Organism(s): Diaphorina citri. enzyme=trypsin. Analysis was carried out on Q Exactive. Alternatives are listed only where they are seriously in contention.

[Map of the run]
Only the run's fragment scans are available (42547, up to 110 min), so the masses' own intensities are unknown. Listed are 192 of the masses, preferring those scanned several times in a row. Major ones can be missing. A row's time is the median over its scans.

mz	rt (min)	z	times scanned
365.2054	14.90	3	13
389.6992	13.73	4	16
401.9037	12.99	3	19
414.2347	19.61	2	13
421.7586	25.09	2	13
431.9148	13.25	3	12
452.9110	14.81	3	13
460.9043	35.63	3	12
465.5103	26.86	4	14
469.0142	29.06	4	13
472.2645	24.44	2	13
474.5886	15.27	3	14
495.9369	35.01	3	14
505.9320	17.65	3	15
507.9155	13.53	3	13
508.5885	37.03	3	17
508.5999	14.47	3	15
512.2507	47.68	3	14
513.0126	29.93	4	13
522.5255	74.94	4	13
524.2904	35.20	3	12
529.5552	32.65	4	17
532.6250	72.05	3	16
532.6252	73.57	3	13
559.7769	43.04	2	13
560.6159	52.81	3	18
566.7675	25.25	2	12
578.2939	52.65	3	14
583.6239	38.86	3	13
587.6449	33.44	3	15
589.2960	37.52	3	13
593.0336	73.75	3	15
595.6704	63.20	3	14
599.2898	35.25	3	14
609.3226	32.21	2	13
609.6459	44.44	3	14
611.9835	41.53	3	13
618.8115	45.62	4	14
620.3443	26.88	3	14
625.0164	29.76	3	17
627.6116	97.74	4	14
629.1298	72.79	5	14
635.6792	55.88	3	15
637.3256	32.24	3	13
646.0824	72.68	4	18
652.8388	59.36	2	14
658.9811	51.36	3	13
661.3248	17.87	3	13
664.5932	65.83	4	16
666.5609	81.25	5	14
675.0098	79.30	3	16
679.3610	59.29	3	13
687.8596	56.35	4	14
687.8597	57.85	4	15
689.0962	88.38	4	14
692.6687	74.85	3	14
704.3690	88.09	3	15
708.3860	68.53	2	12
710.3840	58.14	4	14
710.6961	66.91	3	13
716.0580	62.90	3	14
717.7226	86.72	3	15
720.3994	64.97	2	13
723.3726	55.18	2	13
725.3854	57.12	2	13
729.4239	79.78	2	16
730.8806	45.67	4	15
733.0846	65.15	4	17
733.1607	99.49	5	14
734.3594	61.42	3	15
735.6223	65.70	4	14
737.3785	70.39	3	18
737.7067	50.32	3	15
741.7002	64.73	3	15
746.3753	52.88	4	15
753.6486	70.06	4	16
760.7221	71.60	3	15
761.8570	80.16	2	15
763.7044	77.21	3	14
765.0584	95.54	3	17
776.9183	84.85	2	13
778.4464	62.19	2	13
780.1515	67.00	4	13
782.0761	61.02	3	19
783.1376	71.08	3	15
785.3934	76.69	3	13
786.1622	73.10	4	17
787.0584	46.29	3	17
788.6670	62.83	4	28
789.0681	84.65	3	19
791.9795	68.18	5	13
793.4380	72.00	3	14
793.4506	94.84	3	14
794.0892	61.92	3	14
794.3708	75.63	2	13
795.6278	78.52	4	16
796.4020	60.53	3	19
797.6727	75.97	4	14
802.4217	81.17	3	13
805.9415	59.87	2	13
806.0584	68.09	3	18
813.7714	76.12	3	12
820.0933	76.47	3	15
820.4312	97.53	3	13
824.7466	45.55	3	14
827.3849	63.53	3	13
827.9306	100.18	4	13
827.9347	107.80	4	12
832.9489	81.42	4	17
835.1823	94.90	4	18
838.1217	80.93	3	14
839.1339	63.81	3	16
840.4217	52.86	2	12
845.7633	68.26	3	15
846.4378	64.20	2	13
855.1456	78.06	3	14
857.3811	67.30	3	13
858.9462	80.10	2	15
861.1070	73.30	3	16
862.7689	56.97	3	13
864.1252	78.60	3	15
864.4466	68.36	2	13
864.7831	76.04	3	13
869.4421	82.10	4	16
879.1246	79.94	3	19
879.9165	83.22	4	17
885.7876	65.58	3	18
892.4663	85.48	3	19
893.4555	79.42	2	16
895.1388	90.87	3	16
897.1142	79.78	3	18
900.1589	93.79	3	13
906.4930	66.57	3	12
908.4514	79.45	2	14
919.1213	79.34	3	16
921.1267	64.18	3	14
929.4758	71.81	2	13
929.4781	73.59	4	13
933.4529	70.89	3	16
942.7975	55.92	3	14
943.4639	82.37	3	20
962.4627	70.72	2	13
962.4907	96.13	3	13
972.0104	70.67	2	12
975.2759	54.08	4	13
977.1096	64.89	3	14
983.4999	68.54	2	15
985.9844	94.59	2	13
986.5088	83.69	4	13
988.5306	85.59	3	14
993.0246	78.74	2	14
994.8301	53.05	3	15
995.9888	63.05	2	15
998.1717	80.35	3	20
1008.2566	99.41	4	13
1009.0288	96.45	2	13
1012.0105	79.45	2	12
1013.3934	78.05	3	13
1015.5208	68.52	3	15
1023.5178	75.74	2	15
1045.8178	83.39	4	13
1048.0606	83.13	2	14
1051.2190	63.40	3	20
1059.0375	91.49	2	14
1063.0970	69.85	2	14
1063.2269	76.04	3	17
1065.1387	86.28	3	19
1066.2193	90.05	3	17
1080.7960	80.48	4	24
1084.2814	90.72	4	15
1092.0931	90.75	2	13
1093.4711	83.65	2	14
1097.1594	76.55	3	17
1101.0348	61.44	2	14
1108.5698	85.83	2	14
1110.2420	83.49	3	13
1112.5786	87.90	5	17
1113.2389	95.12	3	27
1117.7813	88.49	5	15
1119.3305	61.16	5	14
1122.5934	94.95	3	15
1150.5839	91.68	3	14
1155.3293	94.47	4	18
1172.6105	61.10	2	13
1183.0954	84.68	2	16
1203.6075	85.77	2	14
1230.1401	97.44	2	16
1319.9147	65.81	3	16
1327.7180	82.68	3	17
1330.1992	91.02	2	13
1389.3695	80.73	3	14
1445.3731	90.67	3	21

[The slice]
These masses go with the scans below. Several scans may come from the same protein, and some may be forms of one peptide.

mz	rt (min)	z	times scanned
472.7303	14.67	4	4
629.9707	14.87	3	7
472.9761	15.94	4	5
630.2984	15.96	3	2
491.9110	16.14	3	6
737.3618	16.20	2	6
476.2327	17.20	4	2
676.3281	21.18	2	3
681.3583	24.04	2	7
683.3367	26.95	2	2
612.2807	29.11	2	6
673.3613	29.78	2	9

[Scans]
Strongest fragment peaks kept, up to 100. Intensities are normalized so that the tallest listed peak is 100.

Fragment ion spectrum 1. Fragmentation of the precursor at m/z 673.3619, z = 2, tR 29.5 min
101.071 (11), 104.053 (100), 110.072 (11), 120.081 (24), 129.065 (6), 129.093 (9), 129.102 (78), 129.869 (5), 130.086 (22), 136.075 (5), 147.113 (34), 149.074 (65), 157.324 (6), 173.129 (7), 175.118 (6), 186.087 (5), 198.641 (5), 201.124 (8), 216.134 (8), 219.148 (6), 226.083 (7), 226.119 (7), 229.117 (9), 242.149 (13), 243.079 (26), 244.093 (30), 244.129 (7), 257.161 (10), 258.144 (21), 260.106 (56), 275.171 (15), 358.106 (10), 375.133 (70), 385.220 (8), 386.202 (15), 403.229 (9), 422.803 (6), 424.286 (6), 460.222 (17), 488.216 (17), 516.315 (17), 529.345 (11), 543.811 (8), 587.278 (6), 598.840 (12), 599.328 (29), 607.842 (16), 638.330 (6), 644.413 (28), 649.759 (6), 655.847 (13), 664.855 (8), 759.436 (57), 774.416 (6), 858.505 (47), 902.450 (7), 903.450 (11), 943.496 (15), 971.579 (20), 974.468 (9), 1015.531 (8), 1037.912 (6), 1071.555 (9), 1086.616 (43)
Labelled peaks: y1 (147.113) | y2 (275.171) | y3 (403.229) | y4 (516.315) | y5 (644.413) | y6 (759.436) | y7 (858.505) | y8 (971.579) | y9 (1086.616) | y9²⁺ (543.811) | y10²⁺ (607.842) | b2 (260.106) | b3 (375.133) | b4 (488.216) | b5 (587.278) | b8 (943.496) | b9 (1071.555) | y1-H2O (129.102) | y1-NH3 (130.086) | y2-H2O (257.161) | y2-NH3 (258.144) | y3-H2O (385.220) | y3-NH3 (386.202) | y10-H2O²⁺ (598.840) | y10-NH3²⁺ (599.328) | b2-NH3 (243.079) | b3-NH3 (358.106) | a4 (460.222) | precursor-NH3²⁺ (664.855) | internal DL-CO (201.124) | internal DK-CO (216.134) | internal DL (229.117) | internal LQ (242.149) | internal QD (244.093) | internal DK (244.129) | Q immonium (101.071) | M immonium (104.053)
Best candidate: MQDLVDKLQQK
ID confidence: very strong
Competing matches: nothing close
Protein: Myosin heavy chain, muscle-like (LOC103512418, A0A3Q0IZQ4)

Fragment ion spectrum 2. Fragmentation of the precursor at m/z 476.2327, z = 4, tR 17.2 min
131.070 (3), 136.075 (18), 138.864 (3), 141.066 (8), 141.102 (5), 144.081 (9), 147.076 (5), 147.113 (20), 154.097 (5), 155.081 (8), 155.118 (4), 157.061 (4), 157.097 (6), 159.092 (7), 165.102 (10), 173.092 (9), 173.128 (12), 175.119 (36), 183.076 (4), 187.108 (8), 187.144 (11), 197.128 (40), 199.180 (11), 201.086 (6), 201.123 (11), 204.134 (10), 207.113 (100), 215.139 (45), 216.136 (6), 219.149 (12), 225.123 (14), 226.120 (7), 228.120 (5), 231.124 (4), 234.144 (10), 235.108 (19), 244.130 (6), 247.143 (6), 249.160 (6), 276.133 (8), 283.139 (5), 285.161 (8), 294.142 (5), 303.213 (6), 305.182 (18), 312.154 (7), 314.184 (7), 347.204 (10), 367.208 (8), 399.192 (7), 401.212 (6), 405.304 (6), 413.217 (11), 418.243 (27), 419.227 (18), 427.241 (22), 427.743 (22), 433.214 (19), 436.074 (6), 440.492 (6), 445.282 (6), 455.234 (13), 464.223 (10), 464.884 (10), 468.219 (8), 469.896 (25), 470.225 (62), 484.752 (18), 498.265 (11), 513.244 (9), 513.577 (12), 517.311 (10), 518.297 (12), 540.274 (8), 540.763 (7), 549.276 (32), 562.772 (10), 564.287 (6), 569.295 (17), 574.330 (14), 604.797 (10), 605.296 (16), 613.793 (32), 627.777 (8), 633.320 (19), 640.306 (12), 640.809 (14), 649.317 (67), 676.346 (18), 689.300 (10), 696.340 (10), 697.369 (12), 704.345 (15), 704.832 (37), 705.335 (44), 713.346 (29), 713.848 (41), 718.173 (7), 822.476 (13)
Labelled peaks: y1 (175.119) | y3 (455.234) | y3²⁺ (228.120) | y5 (697.369) | y6²⁺ (427.241) | y6³⁺ (285.161) | y7²⁺ (484.752) | y8²⁺ (549.276) | y9²⁺ (613.793) | y10²⁺ (649.317) | y10³⁺ (433.214) | y11²⁺ (713.346) | b5 (605.296) | y4-H2O²⁺ (276.133) | y6-H2O²⁺ (418.243) | y8-H2O²⁺ (540.274) | y8-NH3²⁺ (540.763) | y9-H2O²⁺ (604.797) | y10-H2O²⁺ (640.306) | y10-NH3²⁺ (640.809) | y11-H2O²⁺ (704.345) | y11-NH3²⁺ (704.832) | b2-H2O (225.123) | b3-H2O (312.154) | a2 (215.139) | y6²⁺+i (427.743) | y11-NH3²⁺+i (705.335) | y11²⁺+i (713.848)
Best candidate: ELSFQAEEDRKNHE(me)R
ID confidence: strong
Competing matches: nothing close
Protein: Myosin heavy chain, muscle-like (LOC103512418, A0A3Q0IZQ4)

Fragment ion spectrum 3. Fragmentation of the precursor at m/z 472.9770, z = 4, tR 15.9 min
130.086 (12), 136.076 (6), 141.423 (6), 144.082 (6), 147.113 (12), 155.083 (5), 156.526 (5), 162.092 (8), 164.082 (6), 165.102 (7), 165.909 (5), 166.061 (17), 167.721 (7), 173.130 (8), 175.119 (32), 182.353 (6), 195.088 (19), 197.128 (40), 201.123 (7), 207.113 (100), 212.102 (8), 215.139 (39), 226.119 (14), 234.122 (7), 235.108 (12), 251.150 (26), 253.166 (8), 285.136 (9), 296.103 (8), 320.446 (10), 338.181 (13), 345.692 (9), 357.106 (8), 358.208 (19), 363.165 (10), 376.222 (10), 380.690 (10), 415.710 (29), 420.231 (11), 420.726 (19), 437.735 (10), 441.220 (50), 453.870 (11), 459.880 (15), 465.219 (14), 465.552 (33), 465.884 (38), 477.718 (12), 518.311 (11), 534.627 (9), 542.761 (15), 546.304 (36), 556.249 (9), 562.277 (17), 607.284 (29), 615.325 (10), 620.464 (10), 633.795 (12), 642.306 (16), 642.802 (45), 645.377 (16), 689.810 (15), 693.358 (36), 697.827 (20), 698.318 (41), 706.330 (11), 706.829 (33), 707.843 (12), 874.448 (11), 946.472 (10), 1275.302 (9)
Relative to scan 2, this peptide measures about 13.02 Da lighter. The peaks in common include that scan's y1. Shifted by that mass, divided by the ion's charge: scan 2's y6²⁺ to 420.726, y8²⁺ to 542.761, y9²⁺ to 607.284, y10²⁺ to 642.802, y11²⁺ to 706.829.
Labelled peaks: y1 (175.119) | y3 (441.220) | y4 (556.249) | y6²⁺ (420.726) | y8²⁺ (542.761) | y9²⁺ (607.284) | y10²⁺ (642.802) | y11²⁺ (706.829) | y10-H2O²⁺ (633.795) | y11-H2O²⁺ (697.827) | y11-NH3²⁺ (698.318) | a2 (215.139) | internal SFQ (363.165)
Best candidate: ELSFQAEEDRKN(deam)HER
ID confidence: very strong
Competing matches: nothing close
Protein: Myosin heavy chain, muscle-like (LOC103512418, A0A3Q0IZQ4)

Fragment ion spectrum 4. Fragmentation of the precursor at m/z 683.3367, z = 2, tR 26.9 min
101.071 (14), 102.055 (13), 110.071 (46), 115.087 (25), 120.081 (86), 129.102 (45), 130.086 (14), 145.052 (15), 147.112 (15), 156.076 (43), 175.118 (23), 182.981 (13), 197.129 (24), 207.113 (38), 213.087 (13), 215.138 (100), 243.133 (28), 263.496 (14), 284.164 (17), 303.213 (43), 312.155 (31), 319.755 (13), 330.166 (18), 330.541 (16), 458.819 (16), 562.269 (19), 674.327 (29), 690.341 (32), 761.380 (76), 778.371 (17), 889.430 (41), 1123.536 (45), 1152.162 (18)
Labelled peaks: y1 (147.112) | y2 (303.213) | y5 (690.341) | y6 (761.380) | y7 (889.430) | y9 (1123.536) | y9²⁺ (562.269) | b2 (243.133) | b3 (330.166) | y1-H2O (129.102) | y1-NH3 (130.086) | b3-H2O (312.155) | a1 (102.055) | a2 (215.138) | precursor-H2O²⁺ (674.327) | Q immonium (101.071) | F immonium (120.081)
Best candidate: ELSFQAE(me)EDRK
ID confidence: very weak
Competing matches: ELSFQAEE(me)DRK (very weak); ELSFQAEED(me)RK (very weak)
Protein: Myosin heavy chain, muscle-like (LOC103512418, A0A3Q0IZQ4)

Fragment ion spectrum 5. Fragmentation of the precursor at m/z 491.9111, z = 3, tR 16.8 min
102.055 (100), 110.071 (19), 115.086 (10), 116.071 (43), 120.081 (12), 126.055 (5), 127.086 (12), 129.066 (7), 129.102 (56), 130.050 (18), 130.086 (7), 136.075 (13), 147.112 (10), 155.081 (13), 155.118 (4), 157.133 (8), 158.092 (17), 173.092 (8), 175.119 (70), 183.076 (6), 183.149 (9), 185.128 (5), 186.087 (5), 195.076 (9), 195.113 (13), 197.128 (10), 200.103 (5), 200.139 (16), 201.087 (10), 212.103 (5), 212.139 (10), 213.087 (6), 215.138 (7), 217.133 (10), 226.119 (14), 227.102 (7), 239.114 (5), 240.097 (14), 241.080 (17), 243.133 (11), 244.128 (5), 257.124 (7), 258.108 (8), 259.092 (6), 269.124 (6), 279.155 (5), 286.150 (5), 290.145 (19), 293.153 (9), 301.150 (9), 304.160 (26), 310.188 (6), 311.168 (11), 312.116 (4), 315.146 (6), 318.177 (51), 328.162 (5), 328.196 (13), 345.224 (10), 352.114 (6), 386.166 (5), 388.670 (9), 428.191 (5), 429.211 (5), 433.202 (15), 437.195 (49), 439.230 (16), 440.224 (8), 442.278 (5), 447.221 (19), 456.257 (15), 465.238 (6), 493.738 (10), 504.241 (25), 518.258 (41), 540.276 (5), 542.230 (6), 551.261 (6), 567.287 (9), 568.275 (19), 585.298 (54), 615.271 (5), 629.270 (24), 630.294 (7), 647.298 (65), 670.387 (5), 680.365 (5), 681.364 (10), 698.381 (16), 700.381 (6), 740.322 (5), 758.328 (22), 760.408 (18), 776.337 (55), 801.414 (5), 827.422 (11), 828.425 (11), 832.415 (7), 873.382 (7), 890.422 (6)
Labelled peaks: y1 (175.119) | y2 (318.177) | y3 (447.221) | y4 (518.258) | y5 (647.298) | y6 (776.337) | y6²⁺ (388.670) | b2 (200.139) | b3 (328.196) | b4 (456.257) | b5 (585.298) | b5²⁺ (293.153) | b6 (698.381) | b7 (827.422) | y1-NH3 (158.092) | y2-NH3 (301.150) | y3-H2O (429.211) | y5-H2O²⁺ (315.146) | y6-H2O (758.328) | b3-H2O (310.188) | b3-NH3 (311.168) | b4-NH3 (439.230) | b5-H2O (567.287) | b5-NH3 (568.275) | b6-H2O (680.365) | b6-NH3 (681.364) | a6 (670.387) | internal AQQ (328.162) | internal QQE (386.166) | E immonium (102.055) | b7+i (828.425)
Best candidate: KAQQELEEAEE(me)R
ID confidence: weak
Competing matches: KAQQELEEAE(me)ER (very weak)
Protein: Myosin heavy chain, muscle-like (LOC103512418, A0A3Q0IZQ4)

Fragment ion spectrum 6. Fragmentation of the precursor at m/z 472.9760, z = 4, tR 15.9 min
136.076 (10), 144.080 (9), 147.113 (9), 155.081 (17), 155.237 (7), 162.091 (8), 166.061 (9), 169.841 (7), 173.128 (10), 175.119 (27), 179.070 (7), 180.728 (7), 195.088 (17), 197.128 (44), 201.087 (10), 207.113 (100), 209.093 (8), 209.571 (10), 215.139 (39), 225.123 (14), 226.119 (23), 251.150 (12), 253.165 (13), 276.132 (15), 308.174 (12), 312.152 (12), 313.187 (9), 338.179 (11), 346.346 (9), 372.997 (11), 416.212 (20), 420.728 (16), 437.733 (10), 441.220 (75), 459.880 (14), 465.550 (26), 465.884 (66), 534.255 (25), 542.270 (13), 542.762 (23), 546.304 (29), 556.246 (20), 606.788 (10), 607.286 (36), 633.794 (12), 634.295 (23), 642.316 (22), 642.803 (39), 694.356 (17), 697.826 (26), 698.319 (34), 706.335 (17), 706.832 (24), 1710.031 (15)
The same precursor as scan 3 and at about the same time. The peaks in common include that scan's y1, y3, y4, y6²⁺, y8²⁺, y9²⁺, y10²⁺ and y11²⁺.
Labelled peaks: y1 (175.119) | y3 (441.220) | y4 (556.246) | y6²⁺ (420.728) | y8²⁺ (542.762) | y9²⁺ (607.286) | y10²⁺ (642.803) | y11²⁺ (706.832) | y8-NH3²⁺ (534.255) | y10-H2O²⁺ (633.794) | y10-NH3²⁺ (634.295) | y11-H2O²⁺ (697.826) | y11-NH3²⁺ (698.319) | b2-H2O (225.123) | b3-H2O (312.152) | a2 (215.139) | internal AE (201.087)
Best candidate: ELSFQAEEDRKN(deam)HER
ID confidence: very strong
Competing matches: nothing close
Protein: Myosin heavy chain, muscle-like (LOC103512418, A0A3Q0IZQ4)

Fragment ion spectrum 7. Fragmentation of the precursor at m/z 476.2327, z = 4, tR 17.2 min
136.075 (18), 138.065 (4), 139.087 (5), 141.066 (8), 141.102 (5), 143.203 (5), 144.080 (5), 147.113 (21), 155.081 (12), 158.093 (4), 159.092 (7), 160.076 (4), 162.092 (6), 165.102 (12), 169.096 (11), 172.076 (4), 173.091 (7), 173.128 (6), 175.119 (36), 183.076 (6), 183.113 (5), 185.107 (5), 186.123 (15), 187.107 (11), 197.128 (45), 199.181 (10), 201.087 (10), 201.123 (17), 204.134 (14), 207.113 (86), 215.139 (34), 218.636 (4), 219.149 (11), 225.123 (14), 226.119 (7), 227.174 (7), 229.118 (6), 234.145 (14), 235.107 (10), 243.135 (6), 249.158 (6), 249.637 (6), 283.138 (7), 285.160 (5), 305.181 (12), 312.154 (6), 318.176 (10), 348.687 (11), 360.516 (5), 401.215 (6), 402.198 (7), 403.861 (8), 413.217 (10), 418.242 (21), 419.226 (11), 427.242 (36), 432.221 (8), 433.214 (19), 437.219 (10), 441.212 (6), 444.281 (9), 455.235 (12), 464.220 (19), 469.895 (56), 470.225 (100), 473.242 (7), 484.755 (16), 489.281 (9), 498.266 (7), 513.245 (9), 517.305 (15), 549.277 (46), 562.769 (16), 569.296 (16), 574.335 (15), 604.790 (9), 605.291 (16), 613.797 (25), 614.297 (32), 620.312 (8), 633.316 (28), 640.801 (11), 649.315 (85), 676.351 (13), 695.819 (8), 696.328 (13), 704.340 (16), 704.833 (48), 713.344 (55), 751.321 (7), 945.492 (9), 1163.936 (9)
The same precursor as scan 2 and at about the same time. The peaks in common include scan 2's y6²⁺, y6³⁺, y7²⁺, y8²⁺, y9²⁺, y10²⁺, y10³⁺ and y11²⁺.
Labelled peaks: y1 (175.119) | y2 (318.176) | y3 (455.235) | y6²⁺ (427.242) | y6³⁺ (285.160) | y7²⁺ (484.755) | y8²⁺ (549.277) | y9²⁺ (613.797) | y10²⁺ (649.315) | y10³⁺ (433.214) | y11²⁺ (713.344) | b2 (243.135) | b5 (605.291) | y1-NH3 (158.093) | y3-H2O (437.219) | y6-H2O²⁺ (418.242) | y9-H2O²⁺ (604.790) | y10-NH3²⁺ (640.801) | y11-H2O²⁺ (704.340) | y11-NH3²⁺ (704.833) | b2-H2O (225.123) | b3-H2O (312.154) | a2 (215.139) | y9²⁺+i (614.297)
Best candidate: ELSFQAEEDRKNHE(me)R
ID confidence: strong
Competing matches: nothing close
Protein: Myosin heavy chain, muscle-like (LOC103512418, A0A3Q0IZQ4)

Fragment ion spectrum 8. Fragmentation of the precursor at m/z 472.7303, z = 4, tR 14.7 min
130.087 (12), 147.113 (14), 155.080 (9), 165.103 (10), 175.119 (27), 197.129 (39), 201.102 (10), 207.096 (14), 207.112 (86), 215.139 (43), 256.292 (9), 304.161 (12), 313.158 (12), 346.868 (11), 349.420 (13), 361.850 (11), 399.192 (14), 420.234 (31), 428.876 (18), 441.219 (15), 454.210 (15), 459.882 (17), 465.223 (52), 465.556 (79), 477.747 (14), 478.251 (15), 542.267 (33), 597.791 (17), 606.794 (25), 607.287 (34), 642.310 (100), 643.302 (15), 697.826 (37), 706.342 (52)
Compared with scan 6, this peptide measures about 0.98 Da lighter. The peaks in common include that scan's y1 and y3. Shifted by that mass, divided by the ion's charge: scan 6's y6²⁺ to 420.234, y8²⁺ to 542.267, y9²⁺ to 606.794, y10²⁺ to 642.310, y11²⁺ to 706.342.
Labelled peaks: y1 (175.119) | y2 (304.161) | y3 (441.219) | y6²⁺ (420.234) | y7²⁺ (477.747) | y8²⁺ (542.267) | y8³⁺ (361.850) | y9²⁺ (606.794) | y10²⁺ (642.310) | y11²⁺ (706.342) | y9-H2O²⁺ (597.791) | y11-NH3²⁺ (697.826) | a2 (215.139) | y7²⁺+i (478.251)
Best candidate: ELSFQAEEDRKNHER
ID confidence: very strong
Competing matches: nothing close
Protein: Myosin heavy chain, muscle-like (LOC103512418, A0A3Q0IZQ4)

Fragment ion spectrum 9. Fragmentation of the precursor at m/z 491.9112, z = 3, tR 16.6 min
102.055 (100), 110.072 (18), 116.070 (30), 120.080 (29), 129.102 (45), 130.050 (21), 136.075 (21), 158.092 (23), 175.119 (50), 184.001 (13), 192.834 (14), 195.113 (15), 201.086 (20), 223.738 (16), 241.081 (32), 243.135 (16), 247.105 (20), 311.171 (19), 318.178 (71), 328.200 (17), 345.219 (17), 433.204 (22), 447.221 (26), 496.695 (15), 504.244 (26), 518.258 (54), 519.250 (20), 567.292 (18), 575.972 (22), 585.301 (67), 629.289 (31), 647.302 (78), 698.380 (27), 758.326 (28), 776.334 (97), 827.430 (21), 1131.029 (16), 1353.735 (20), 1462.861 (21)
Labelled peaks: y1 (175.119) | y2 (318.178) | y3 (447.221) | y4 (518.258) | y5 (647.302) | b3 (328.200) | b5 (585.301) | b6 (698.380) | b7 (827.430) | y1-NH3 (158.092) | y5-H2O (629.289) | y6-H2O (758.326) | b3-NH3 (311.171) | b5-H2O (567.292) | internal EA (201.086) | internal EL (243.135) | E immonium (102.055)
Best candidate: KAQQELEEAEE(me)R
ID confidence: strong
Competing matches: nothing close
Protein: Myosin heavy chain, muscle-like (LOC103512418, A0A3Q0IZQ4)

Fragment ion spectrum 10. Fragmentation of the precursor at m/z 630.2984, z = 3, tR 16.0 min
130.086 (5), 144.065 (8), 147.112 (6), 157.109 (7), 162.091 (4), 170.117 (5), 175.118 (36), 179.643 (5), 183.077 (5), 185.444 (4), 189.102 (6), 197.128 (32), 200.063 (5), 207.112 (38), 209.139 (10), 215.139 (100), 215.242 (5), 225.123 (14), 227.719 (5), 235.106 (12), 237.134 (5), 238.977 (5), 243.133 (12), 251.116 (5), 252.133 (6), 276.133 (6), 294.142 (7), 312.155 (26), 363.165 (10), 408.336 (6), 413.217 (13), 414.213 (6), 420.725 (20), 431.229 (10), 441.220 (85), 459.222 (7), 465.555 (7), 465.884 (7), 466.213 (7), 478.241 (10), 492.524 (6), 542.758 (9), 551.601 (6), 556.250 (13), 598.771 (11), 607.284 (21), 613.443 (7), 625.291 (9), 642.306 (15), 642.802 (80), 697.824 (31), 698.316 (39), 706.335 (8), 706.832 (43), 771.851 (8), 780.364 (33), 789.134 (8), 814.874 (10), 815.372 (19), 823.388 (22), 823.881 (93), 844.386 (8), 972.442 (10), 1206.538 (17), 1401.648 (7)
Same neutral mass as scan 6, in a different charge state and at about the same time. The peaks in common include that scan's y1, y3, y4, y6²⁺, y8²⁺, y9²⁺, y10²⁺ and y11²⁺.
Labelled peaks: y1 (175.118) | y3 (441.220) | y4 (556.250) | y6²⁺ (420.725) | y7²⁺ (478.241) | y8²⁺ (542.758) | y9²⁺ (607.284) | y10²⁺ (642.802) | y11²⁺ (706.832) | y12²⁺ (780.364) | y13²⁺ (823.881) | b2 (243.133) | y1-H2O (157.109) | y9-NH3²⁺ (598.771) | y11-H2O²⁺ (697.824) | y11-NH3²⁺ (698.316) | y12-NH3²⁺ (771.851) | y13-H2O²⁺ (814.874) | y13-NH3²⁺ (815.372) | b2-H2O (225.123) | b3-H2O (312.155) | b4-H2O (459.222) | a2 (215.139) | internal SF-CO (207.112) | internal SF (235.106) | internal FQ (276.133) | internal SFQ (363.165)
Best candidate: ELSFQAEEDRKN(deam)HER
ID confidence: very strong
Competing matches: nothing close
Protein: Myosin heavy chain, muscle-like (LOC103512418, A0A3Q0IZQ4)

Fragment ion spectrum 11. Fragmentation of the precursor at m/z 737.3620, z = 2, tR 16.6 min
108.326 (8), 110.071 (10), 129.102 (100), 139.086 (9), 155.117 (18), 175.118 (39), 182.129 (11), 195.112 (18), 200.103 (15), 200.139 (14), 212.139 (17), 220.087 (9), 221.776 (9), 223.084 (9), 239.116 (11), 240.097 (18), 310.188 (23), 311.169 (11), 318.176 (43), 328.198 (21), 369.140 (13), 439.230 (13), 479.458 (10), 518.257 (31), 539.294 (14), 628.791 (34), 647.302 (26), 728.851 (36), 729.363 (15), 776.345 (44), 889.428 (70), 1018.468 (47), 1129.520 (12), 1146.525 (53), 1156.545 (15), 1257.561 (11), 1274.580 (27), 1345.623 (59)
The same neutral mass as scan 9, at another charge and at about the same time. Shared peaks include that scan's b3, y1, y2, y4 and y5.
Labelled peaks: y1 (175.118) | y2 (318.176) | y4 (518.257) | y5 (647.302) | y6 (776.345) | y7 (889.428) | y8 (1018.468) | y9 (1146.525) | y10 (1274.580) | y11 (1345.623) | b2 (200.139) | b3 (328.198) | b10 (1156.545) | y10-NH3 (1257.561) | y10-H2O²⁺ (628.791) | b2-H2O (182.129) | b3-H2O (310.188) | b3-NH3 (311.169) | b4-NH3 (439.230) | precursor-NH3²⁺ (728.851) | internal AQ (200.103)
Best candidate: KAQQELEEAEE(me)R
ID confidence: strong
Competing matches: nothing close
Protein: Myosin heavy chain, muscle-like (LOC103512418, A0A3Q0IZQ4)

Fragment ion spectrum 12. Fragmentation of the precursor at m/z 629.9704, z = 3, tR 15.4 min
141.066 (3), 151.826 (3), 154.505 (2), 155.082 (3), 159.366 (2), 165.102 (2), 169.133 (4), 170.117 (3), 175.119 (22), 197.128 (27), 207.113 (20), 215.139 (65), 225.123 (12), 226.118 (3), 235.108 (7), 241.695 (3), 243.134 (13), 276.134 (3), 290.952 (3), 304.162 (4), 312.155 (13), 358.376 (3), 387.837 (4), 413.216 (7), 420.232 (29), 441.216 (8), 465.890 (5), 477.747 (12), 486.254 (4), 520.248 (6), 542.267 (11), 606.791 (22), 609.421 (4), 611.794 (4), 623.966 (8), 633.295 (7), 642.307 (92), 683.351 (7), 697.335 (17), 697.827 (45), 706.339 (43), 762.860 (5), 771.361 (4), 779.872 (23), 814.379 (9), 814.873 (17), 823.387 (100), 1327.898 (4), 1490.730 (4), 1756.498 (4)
The same neutral mass as scan 8, in a different charge state. Shared peaks include that scan's y2, y3, y6²⁺, y7²⁺, y8²⁺, y9²⁺, y10²⁺ and y11²⁺.
Labelled peaks: y1 (175.119) | y2 (304.162) | y3 (441.216) | y5 (683.351) | y6²⁺ (420.232) | y7²⁺ (477.747) | y8²⁺ (542.267) | y9²⁺ (606.791) | y10²⁺ (642.307) | y11²⁺ (706.339) | y12²⁺ (779.872) | y12³⁺ (520.248) | y13²⁺ (823.387) | b2 (243.134) | y10-H2O²⁺ (633.295) | y11-H2O²⁺ (697.335) | y11-NH3²⁺ (697.827) | y12-NH3²⁺ (771.361) | y13-H2O²⁺ (814.379) | y13-NH3²⁺ (814.873) | b2-H2O (225.123) | b3-H2O (312.155) | a2 (215.139) | precursor-H2O³⁺ (623.966) | internal SF-CO (207.113) | internal SF (235.108) | internal FQ (276.134)
Best candidate: ELSFQAEEDRKNHER
ID confidence: very strong
Competing matches: nothing close
Protein: Myosin heavy chain, muscle-like (LOC103512418, A0A3Q0IZQ4)

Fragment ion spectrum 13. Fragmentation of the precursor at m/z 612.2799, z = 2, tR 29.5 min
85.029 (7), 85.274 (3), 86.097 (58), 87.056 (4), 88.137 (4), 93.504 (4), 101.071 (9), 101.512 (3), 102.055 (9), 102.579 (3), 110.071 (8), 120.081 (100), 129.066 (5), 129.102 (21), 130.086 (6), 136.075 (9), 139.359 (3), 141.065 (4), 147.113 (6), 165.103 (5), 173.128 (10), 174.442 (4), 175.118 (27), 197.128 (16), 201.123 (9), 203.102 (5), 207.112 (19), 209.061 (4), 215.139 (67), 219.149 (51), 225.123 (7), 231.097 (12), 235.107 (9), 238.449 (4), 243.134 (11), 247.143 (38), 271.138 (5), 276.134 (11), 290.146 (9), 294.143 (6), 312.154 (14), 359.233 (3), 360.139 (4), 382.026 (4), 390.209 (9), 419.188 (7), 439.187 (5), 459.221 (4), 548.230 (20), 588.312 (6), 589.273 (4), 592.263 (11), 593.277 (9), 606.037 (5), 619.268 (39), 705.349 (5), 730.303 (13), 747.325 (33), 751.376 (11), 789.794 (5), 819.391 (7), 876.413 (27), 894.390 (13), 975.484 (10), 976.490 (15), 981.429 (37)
Labelled peaks: y1 (175.118) | y2 (290.146) | y3 (419.188) | y4 (548.230) | y5 (619.268) | y6 (747.325) | y7 (894.390) | y8 (981.429) | b2 (243.134) | y6-NH3 (730.303) | y7-NH3²⁺ (439.187) | b2-H2O (225.123) | b3-H2O (312.154) | b4-H2O (459.221) | a1 (102.055) | a2 (215.139) | internal LS-CO (173.128) | internal LS (201.123) | internal SF-CO (207.112) | internal SF (235.107) | internal FQ (276.134) | L/I immonium (86.097) | Q immonium (101.071) | F immonium (120.081)
Best candidate: ELSFQAEEDR
ID confidence: very strong
Competing matches: nothing close
Protein: Myosin heavy chain, muscle-like (LOC103512418, A0A3Q0IZQ4)
Apparently also in the isolation window: VFVGNLSDNTR, 2+, precursor 611.32. Ions: b2 (247.143) | y3 (390.209) | y6 (705.349) | y7 (819.391) | y8 (876.413) | y9 (975.484)

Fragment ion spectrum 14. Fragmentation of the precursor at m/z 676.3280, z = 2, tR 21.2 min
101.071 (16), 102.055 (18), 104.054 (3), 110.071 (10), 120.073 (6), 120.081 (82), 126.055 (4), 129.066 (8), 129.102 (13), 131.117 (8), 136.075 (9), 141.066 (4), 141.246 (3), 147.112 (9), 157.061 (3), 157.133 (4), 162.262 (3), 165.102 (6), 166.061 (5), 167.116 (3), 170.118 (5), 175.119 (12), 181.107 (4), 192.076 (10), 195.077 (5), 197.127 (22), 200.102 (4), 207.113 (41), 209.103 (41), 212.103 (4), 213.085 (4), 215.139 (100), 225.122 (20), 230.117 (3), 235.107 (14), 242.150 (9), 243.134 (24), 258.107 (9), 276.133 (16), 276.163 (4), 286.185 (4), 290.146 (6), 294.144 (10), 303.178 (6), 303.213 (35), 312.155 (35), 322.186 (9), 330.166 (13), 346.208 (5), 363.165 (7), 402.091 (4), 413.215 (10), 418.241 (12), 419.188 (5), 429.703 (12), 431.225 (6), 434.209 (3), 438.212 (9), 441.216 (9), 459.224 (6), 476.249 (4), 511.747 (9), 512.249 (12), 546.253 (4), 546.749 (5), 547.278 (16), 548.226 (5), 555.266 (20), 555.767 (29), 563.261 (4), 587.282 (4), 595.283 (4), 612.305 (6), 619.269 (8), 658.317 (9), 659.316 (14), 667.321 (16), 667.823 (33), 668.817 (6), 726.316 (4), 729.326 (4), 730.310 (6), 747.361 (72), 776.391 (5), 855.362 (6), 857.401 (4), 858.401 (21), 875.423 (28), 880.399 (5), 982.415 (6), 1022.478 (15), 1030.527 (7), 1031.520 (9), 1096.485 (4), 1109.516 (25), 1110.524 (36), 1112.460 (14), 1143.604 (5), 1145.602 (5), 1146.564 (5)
Compared with scan 13, the neutral mass is about 128.10 Da heavier. The peaks in common include scan 13's b2. Shifted by that mass: that scan's y1 to 303.213 (y2 here), y2 to 418.241 (y3 here), y3 to 547.278 (y4 here), y5 to 747.361 (y6 here), y6 to 875.423 (y7 here).
Labelled peaks: y1 (147.112) | y2 (303.213) | y3 (418.241) | y4 (547.278) | y6 (747.361) | y7 (875.423) | y7²⁺ (438.212) | y8 (1022.478) | y8²⁺ (511.747) | y9 (1109.516) | y9²⁺ (555.266) | b2 (243.134) | b3 (330.166) | y1-H2O (129.102) | y2-NH3 (286.185) | y7-H2O (857.401) | y7-NH3 (858.401) | y7-NH3²⁺ (429.703) | y9-H2O²⁺ (546.253) | y9-NH3²⁺ (546.749) | b2-H2O (225.122) | b3-H2O (312.155) | b4-H2O (459.224) | b5-H2O (587.282) | b6-H2O (658.317) | a1 (102.055) | a2 (215.139) | precursor-H2O²⁺ (667.321) | precursor-NH3²⁺ (667.823) | internal QA (200.102) | internal SF-CO (207.113) | internal SF (235.107) | internal FQ (276.133) | internal SFQ (363.165) | internal LSFQ (476.249) | Q immonium (101.071) | F immonium (120.081)
Best candidate: ELSFQAEEDRK
ID confidence: very strong
Competing matches: nothing close
Protein: Myosin heavy chain, muscle-like (LOC103512418, A0A3Q0IZQ4)

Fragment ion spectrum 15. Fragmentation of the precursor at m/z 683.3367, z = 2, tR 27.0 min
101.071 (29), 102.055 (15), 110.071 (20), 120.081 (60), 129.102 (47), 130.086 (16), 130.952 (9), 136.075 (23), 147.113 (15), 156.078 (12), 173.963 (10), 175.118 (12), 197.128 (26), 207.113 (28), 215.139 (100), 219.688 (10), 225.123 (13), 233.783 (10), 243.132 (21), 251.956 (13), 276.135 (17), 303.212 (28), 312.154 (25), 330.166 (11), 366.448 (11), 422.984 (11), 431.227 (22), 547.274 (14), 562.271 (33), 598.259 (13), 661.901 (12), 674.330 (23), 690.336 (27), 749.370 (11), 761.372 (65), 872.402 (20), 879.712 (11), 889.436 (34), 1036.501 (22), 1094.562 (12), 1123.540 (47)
Relative to scan 14, this peptide measures about 14.02 Da heavier. Shared peaks include scan 14's b2, b3, y1, y2 and y4. Moved by the same mass, divided by the ion's charge: scan 14's y6 to 761.372, y7 to 889.436, y8 to 1036.501, y9 to 1123.540, y9²⁺ to 562.271.
Labelled peaks: y1 (147.113) | y2 (303.212) | y4 (547.274) | y5 (690.336) | y6 (761.372) | y7 (889.436) | y8 (1036.501) | y9 (1123.540) | y9²⁺ (562.271) | b2 (243.132) | b3 (330.166) | y1-H2O (129.102) | y1-NH3 (130.086) | y7-NH3 (872.402) | b2-H2O (225.123) | b3-H2O (312.154) | a1 (102.055) | a2 (215.139) | precursor-H2O²⁺ (674.330) | internal FQ (276.135) | Q immonium (101.071) | F immonium (120.081)
Best candidate: ELSFQAE(me)EDRK
ID confidence: moderate
Competing matches: ELSFQAEE(me)DRK (very weak)
Protein: Myosin heavy chain, muscle-like (LOC103512418, A0A3Q0IZQ4)

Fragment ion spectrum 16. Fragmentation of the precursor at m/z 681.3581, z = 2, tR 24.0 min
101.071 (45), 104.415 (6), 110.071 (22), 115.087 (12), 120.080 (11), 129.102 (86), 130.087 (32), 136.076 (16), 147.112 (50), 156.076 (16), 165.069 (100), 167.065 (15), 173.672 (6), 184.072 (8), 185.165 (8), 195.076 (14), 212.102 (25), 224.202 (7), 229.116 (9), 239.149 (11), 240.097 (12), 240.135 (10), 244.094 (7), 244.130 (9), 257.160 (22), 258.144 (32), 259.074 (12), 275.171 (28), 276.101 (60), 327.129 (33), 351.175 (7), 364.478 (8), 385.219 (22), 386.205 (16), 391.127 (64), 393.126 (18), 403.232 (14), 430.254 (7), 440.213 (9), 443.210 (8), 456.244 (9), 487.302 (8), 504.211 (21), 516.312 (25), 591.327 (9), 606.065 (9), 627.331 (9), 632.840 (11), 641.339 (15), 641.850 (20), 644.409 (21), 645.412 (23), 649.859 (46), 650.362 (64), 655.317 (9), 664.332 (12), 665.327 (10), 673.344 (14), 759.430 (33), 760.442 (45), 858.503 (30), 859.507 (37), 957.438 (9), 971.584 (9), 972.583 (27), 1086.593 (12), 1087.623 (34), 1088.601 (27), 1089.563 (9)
Compared with scan 1, this peptide measures about 15.99 Da heavier. Recurring here: scan 1's y1, y2, y3, y4, y5, y6, y7 and y8. Moved by the same mass: scan 1's b2 to 276.101, b3 to 391.127, b4 to 504.211.
Labelled peaks: y1 (147.112) | y2 (275.171) | y3 (403.232) | y4 (516.312) | y5 (644.409) | y6 (759.430) | y7 (858.503) | y8 (971.584) | b2 (276.101) | b3 (391.127) | b4 (504.211) | y1-H2O (129.102) | y1-NH3 (130.087) | y2-H2O (257.160) | y2-NH3 (258.144) | y3-H2O (385.219) | y3-NH3 (386.205) | b2-CH4SO (212.102) | b2-NH3 (259.074) | b3-CH4SO (327.129) | b4-CH4SO (440.213) | internal DLVD (443.210) | internal QDLV (456.244) | Q immonium (101.071)
Best candidate: M(ox)QDLVDKLQQK
ID confidence: very strong
Competing matches: nothing close
Protein: Myosin heavy chain, muscle-like (LOC103512418, A0A3Q0IZQ4)

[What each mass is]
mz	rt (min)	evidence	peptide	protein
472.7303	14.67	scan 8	ELSFQAEEDRKNHER	Myosin heavy chain, muscle-like (A0A3Q0IZQ4)
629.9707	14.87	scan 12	ELSFQAEEDRKNHER	Myosin heavy chain, muscle-like (A0A3Q0IZQ4)
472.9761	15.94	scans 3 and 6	ELSFQAEEDRKN(deam)HER	Myosin heavy chain, muscle-like (A0A3Q0IZQ4)
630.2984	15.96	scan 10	ELSFQAEEDRKN(deam)HER	Myosin heavy chain, muscle-like (A0A3Q0IZQ4)
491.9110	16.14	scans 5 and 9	KAQQELEEAEE(me)R	Myosin heavy chain, muscle-like (A0A3Q0IZQ4)
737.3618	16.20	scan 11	KAQQELEEAEE(me)R	Myosin heavy chain, muscle-like (A0A3Q0IZQ4)
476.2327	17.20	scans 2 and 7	ELSFQAEEDRKNHE(me)R	Myosin heavy chain, muscle-like (A0A3Q0IZQ4)
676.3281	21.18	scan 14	ELSFQAEEDRK	Myosin heavy chain, muscle-like (A0A3Q0IZQ4)
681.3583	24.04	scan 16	M(ox)QDLVDKLQQK	Myosin heavy chain, muscle-like (A0A3Q0IZQ4)
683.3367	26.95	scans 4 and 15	ELSFQAE(me)EDRK (site uncertain)	Myosin heavy chain, muscle-like (A0A3Q0IZQ4)
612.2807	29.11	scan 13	ELSFQAEEDR	Myosin heavy chain, muscle-like (A0A3Q0IZQ4)
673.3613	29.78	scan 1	MQDLVDKLQQK	Myosin heavy chain, muscle-like (A0A3Q0IZQ4)

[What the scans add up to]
- Scans 1, 2, 3, 4, 5, 6, 7, 8, 9, 10, 11, 12, 13, 14, 15 and 16: 5 peptides of Myosin heavy chain, muscle-like (LOC103512418, A0A3Q0IZQ4). These scans cover residues 1116-1141 and 1165-1176 of its 1228 residues.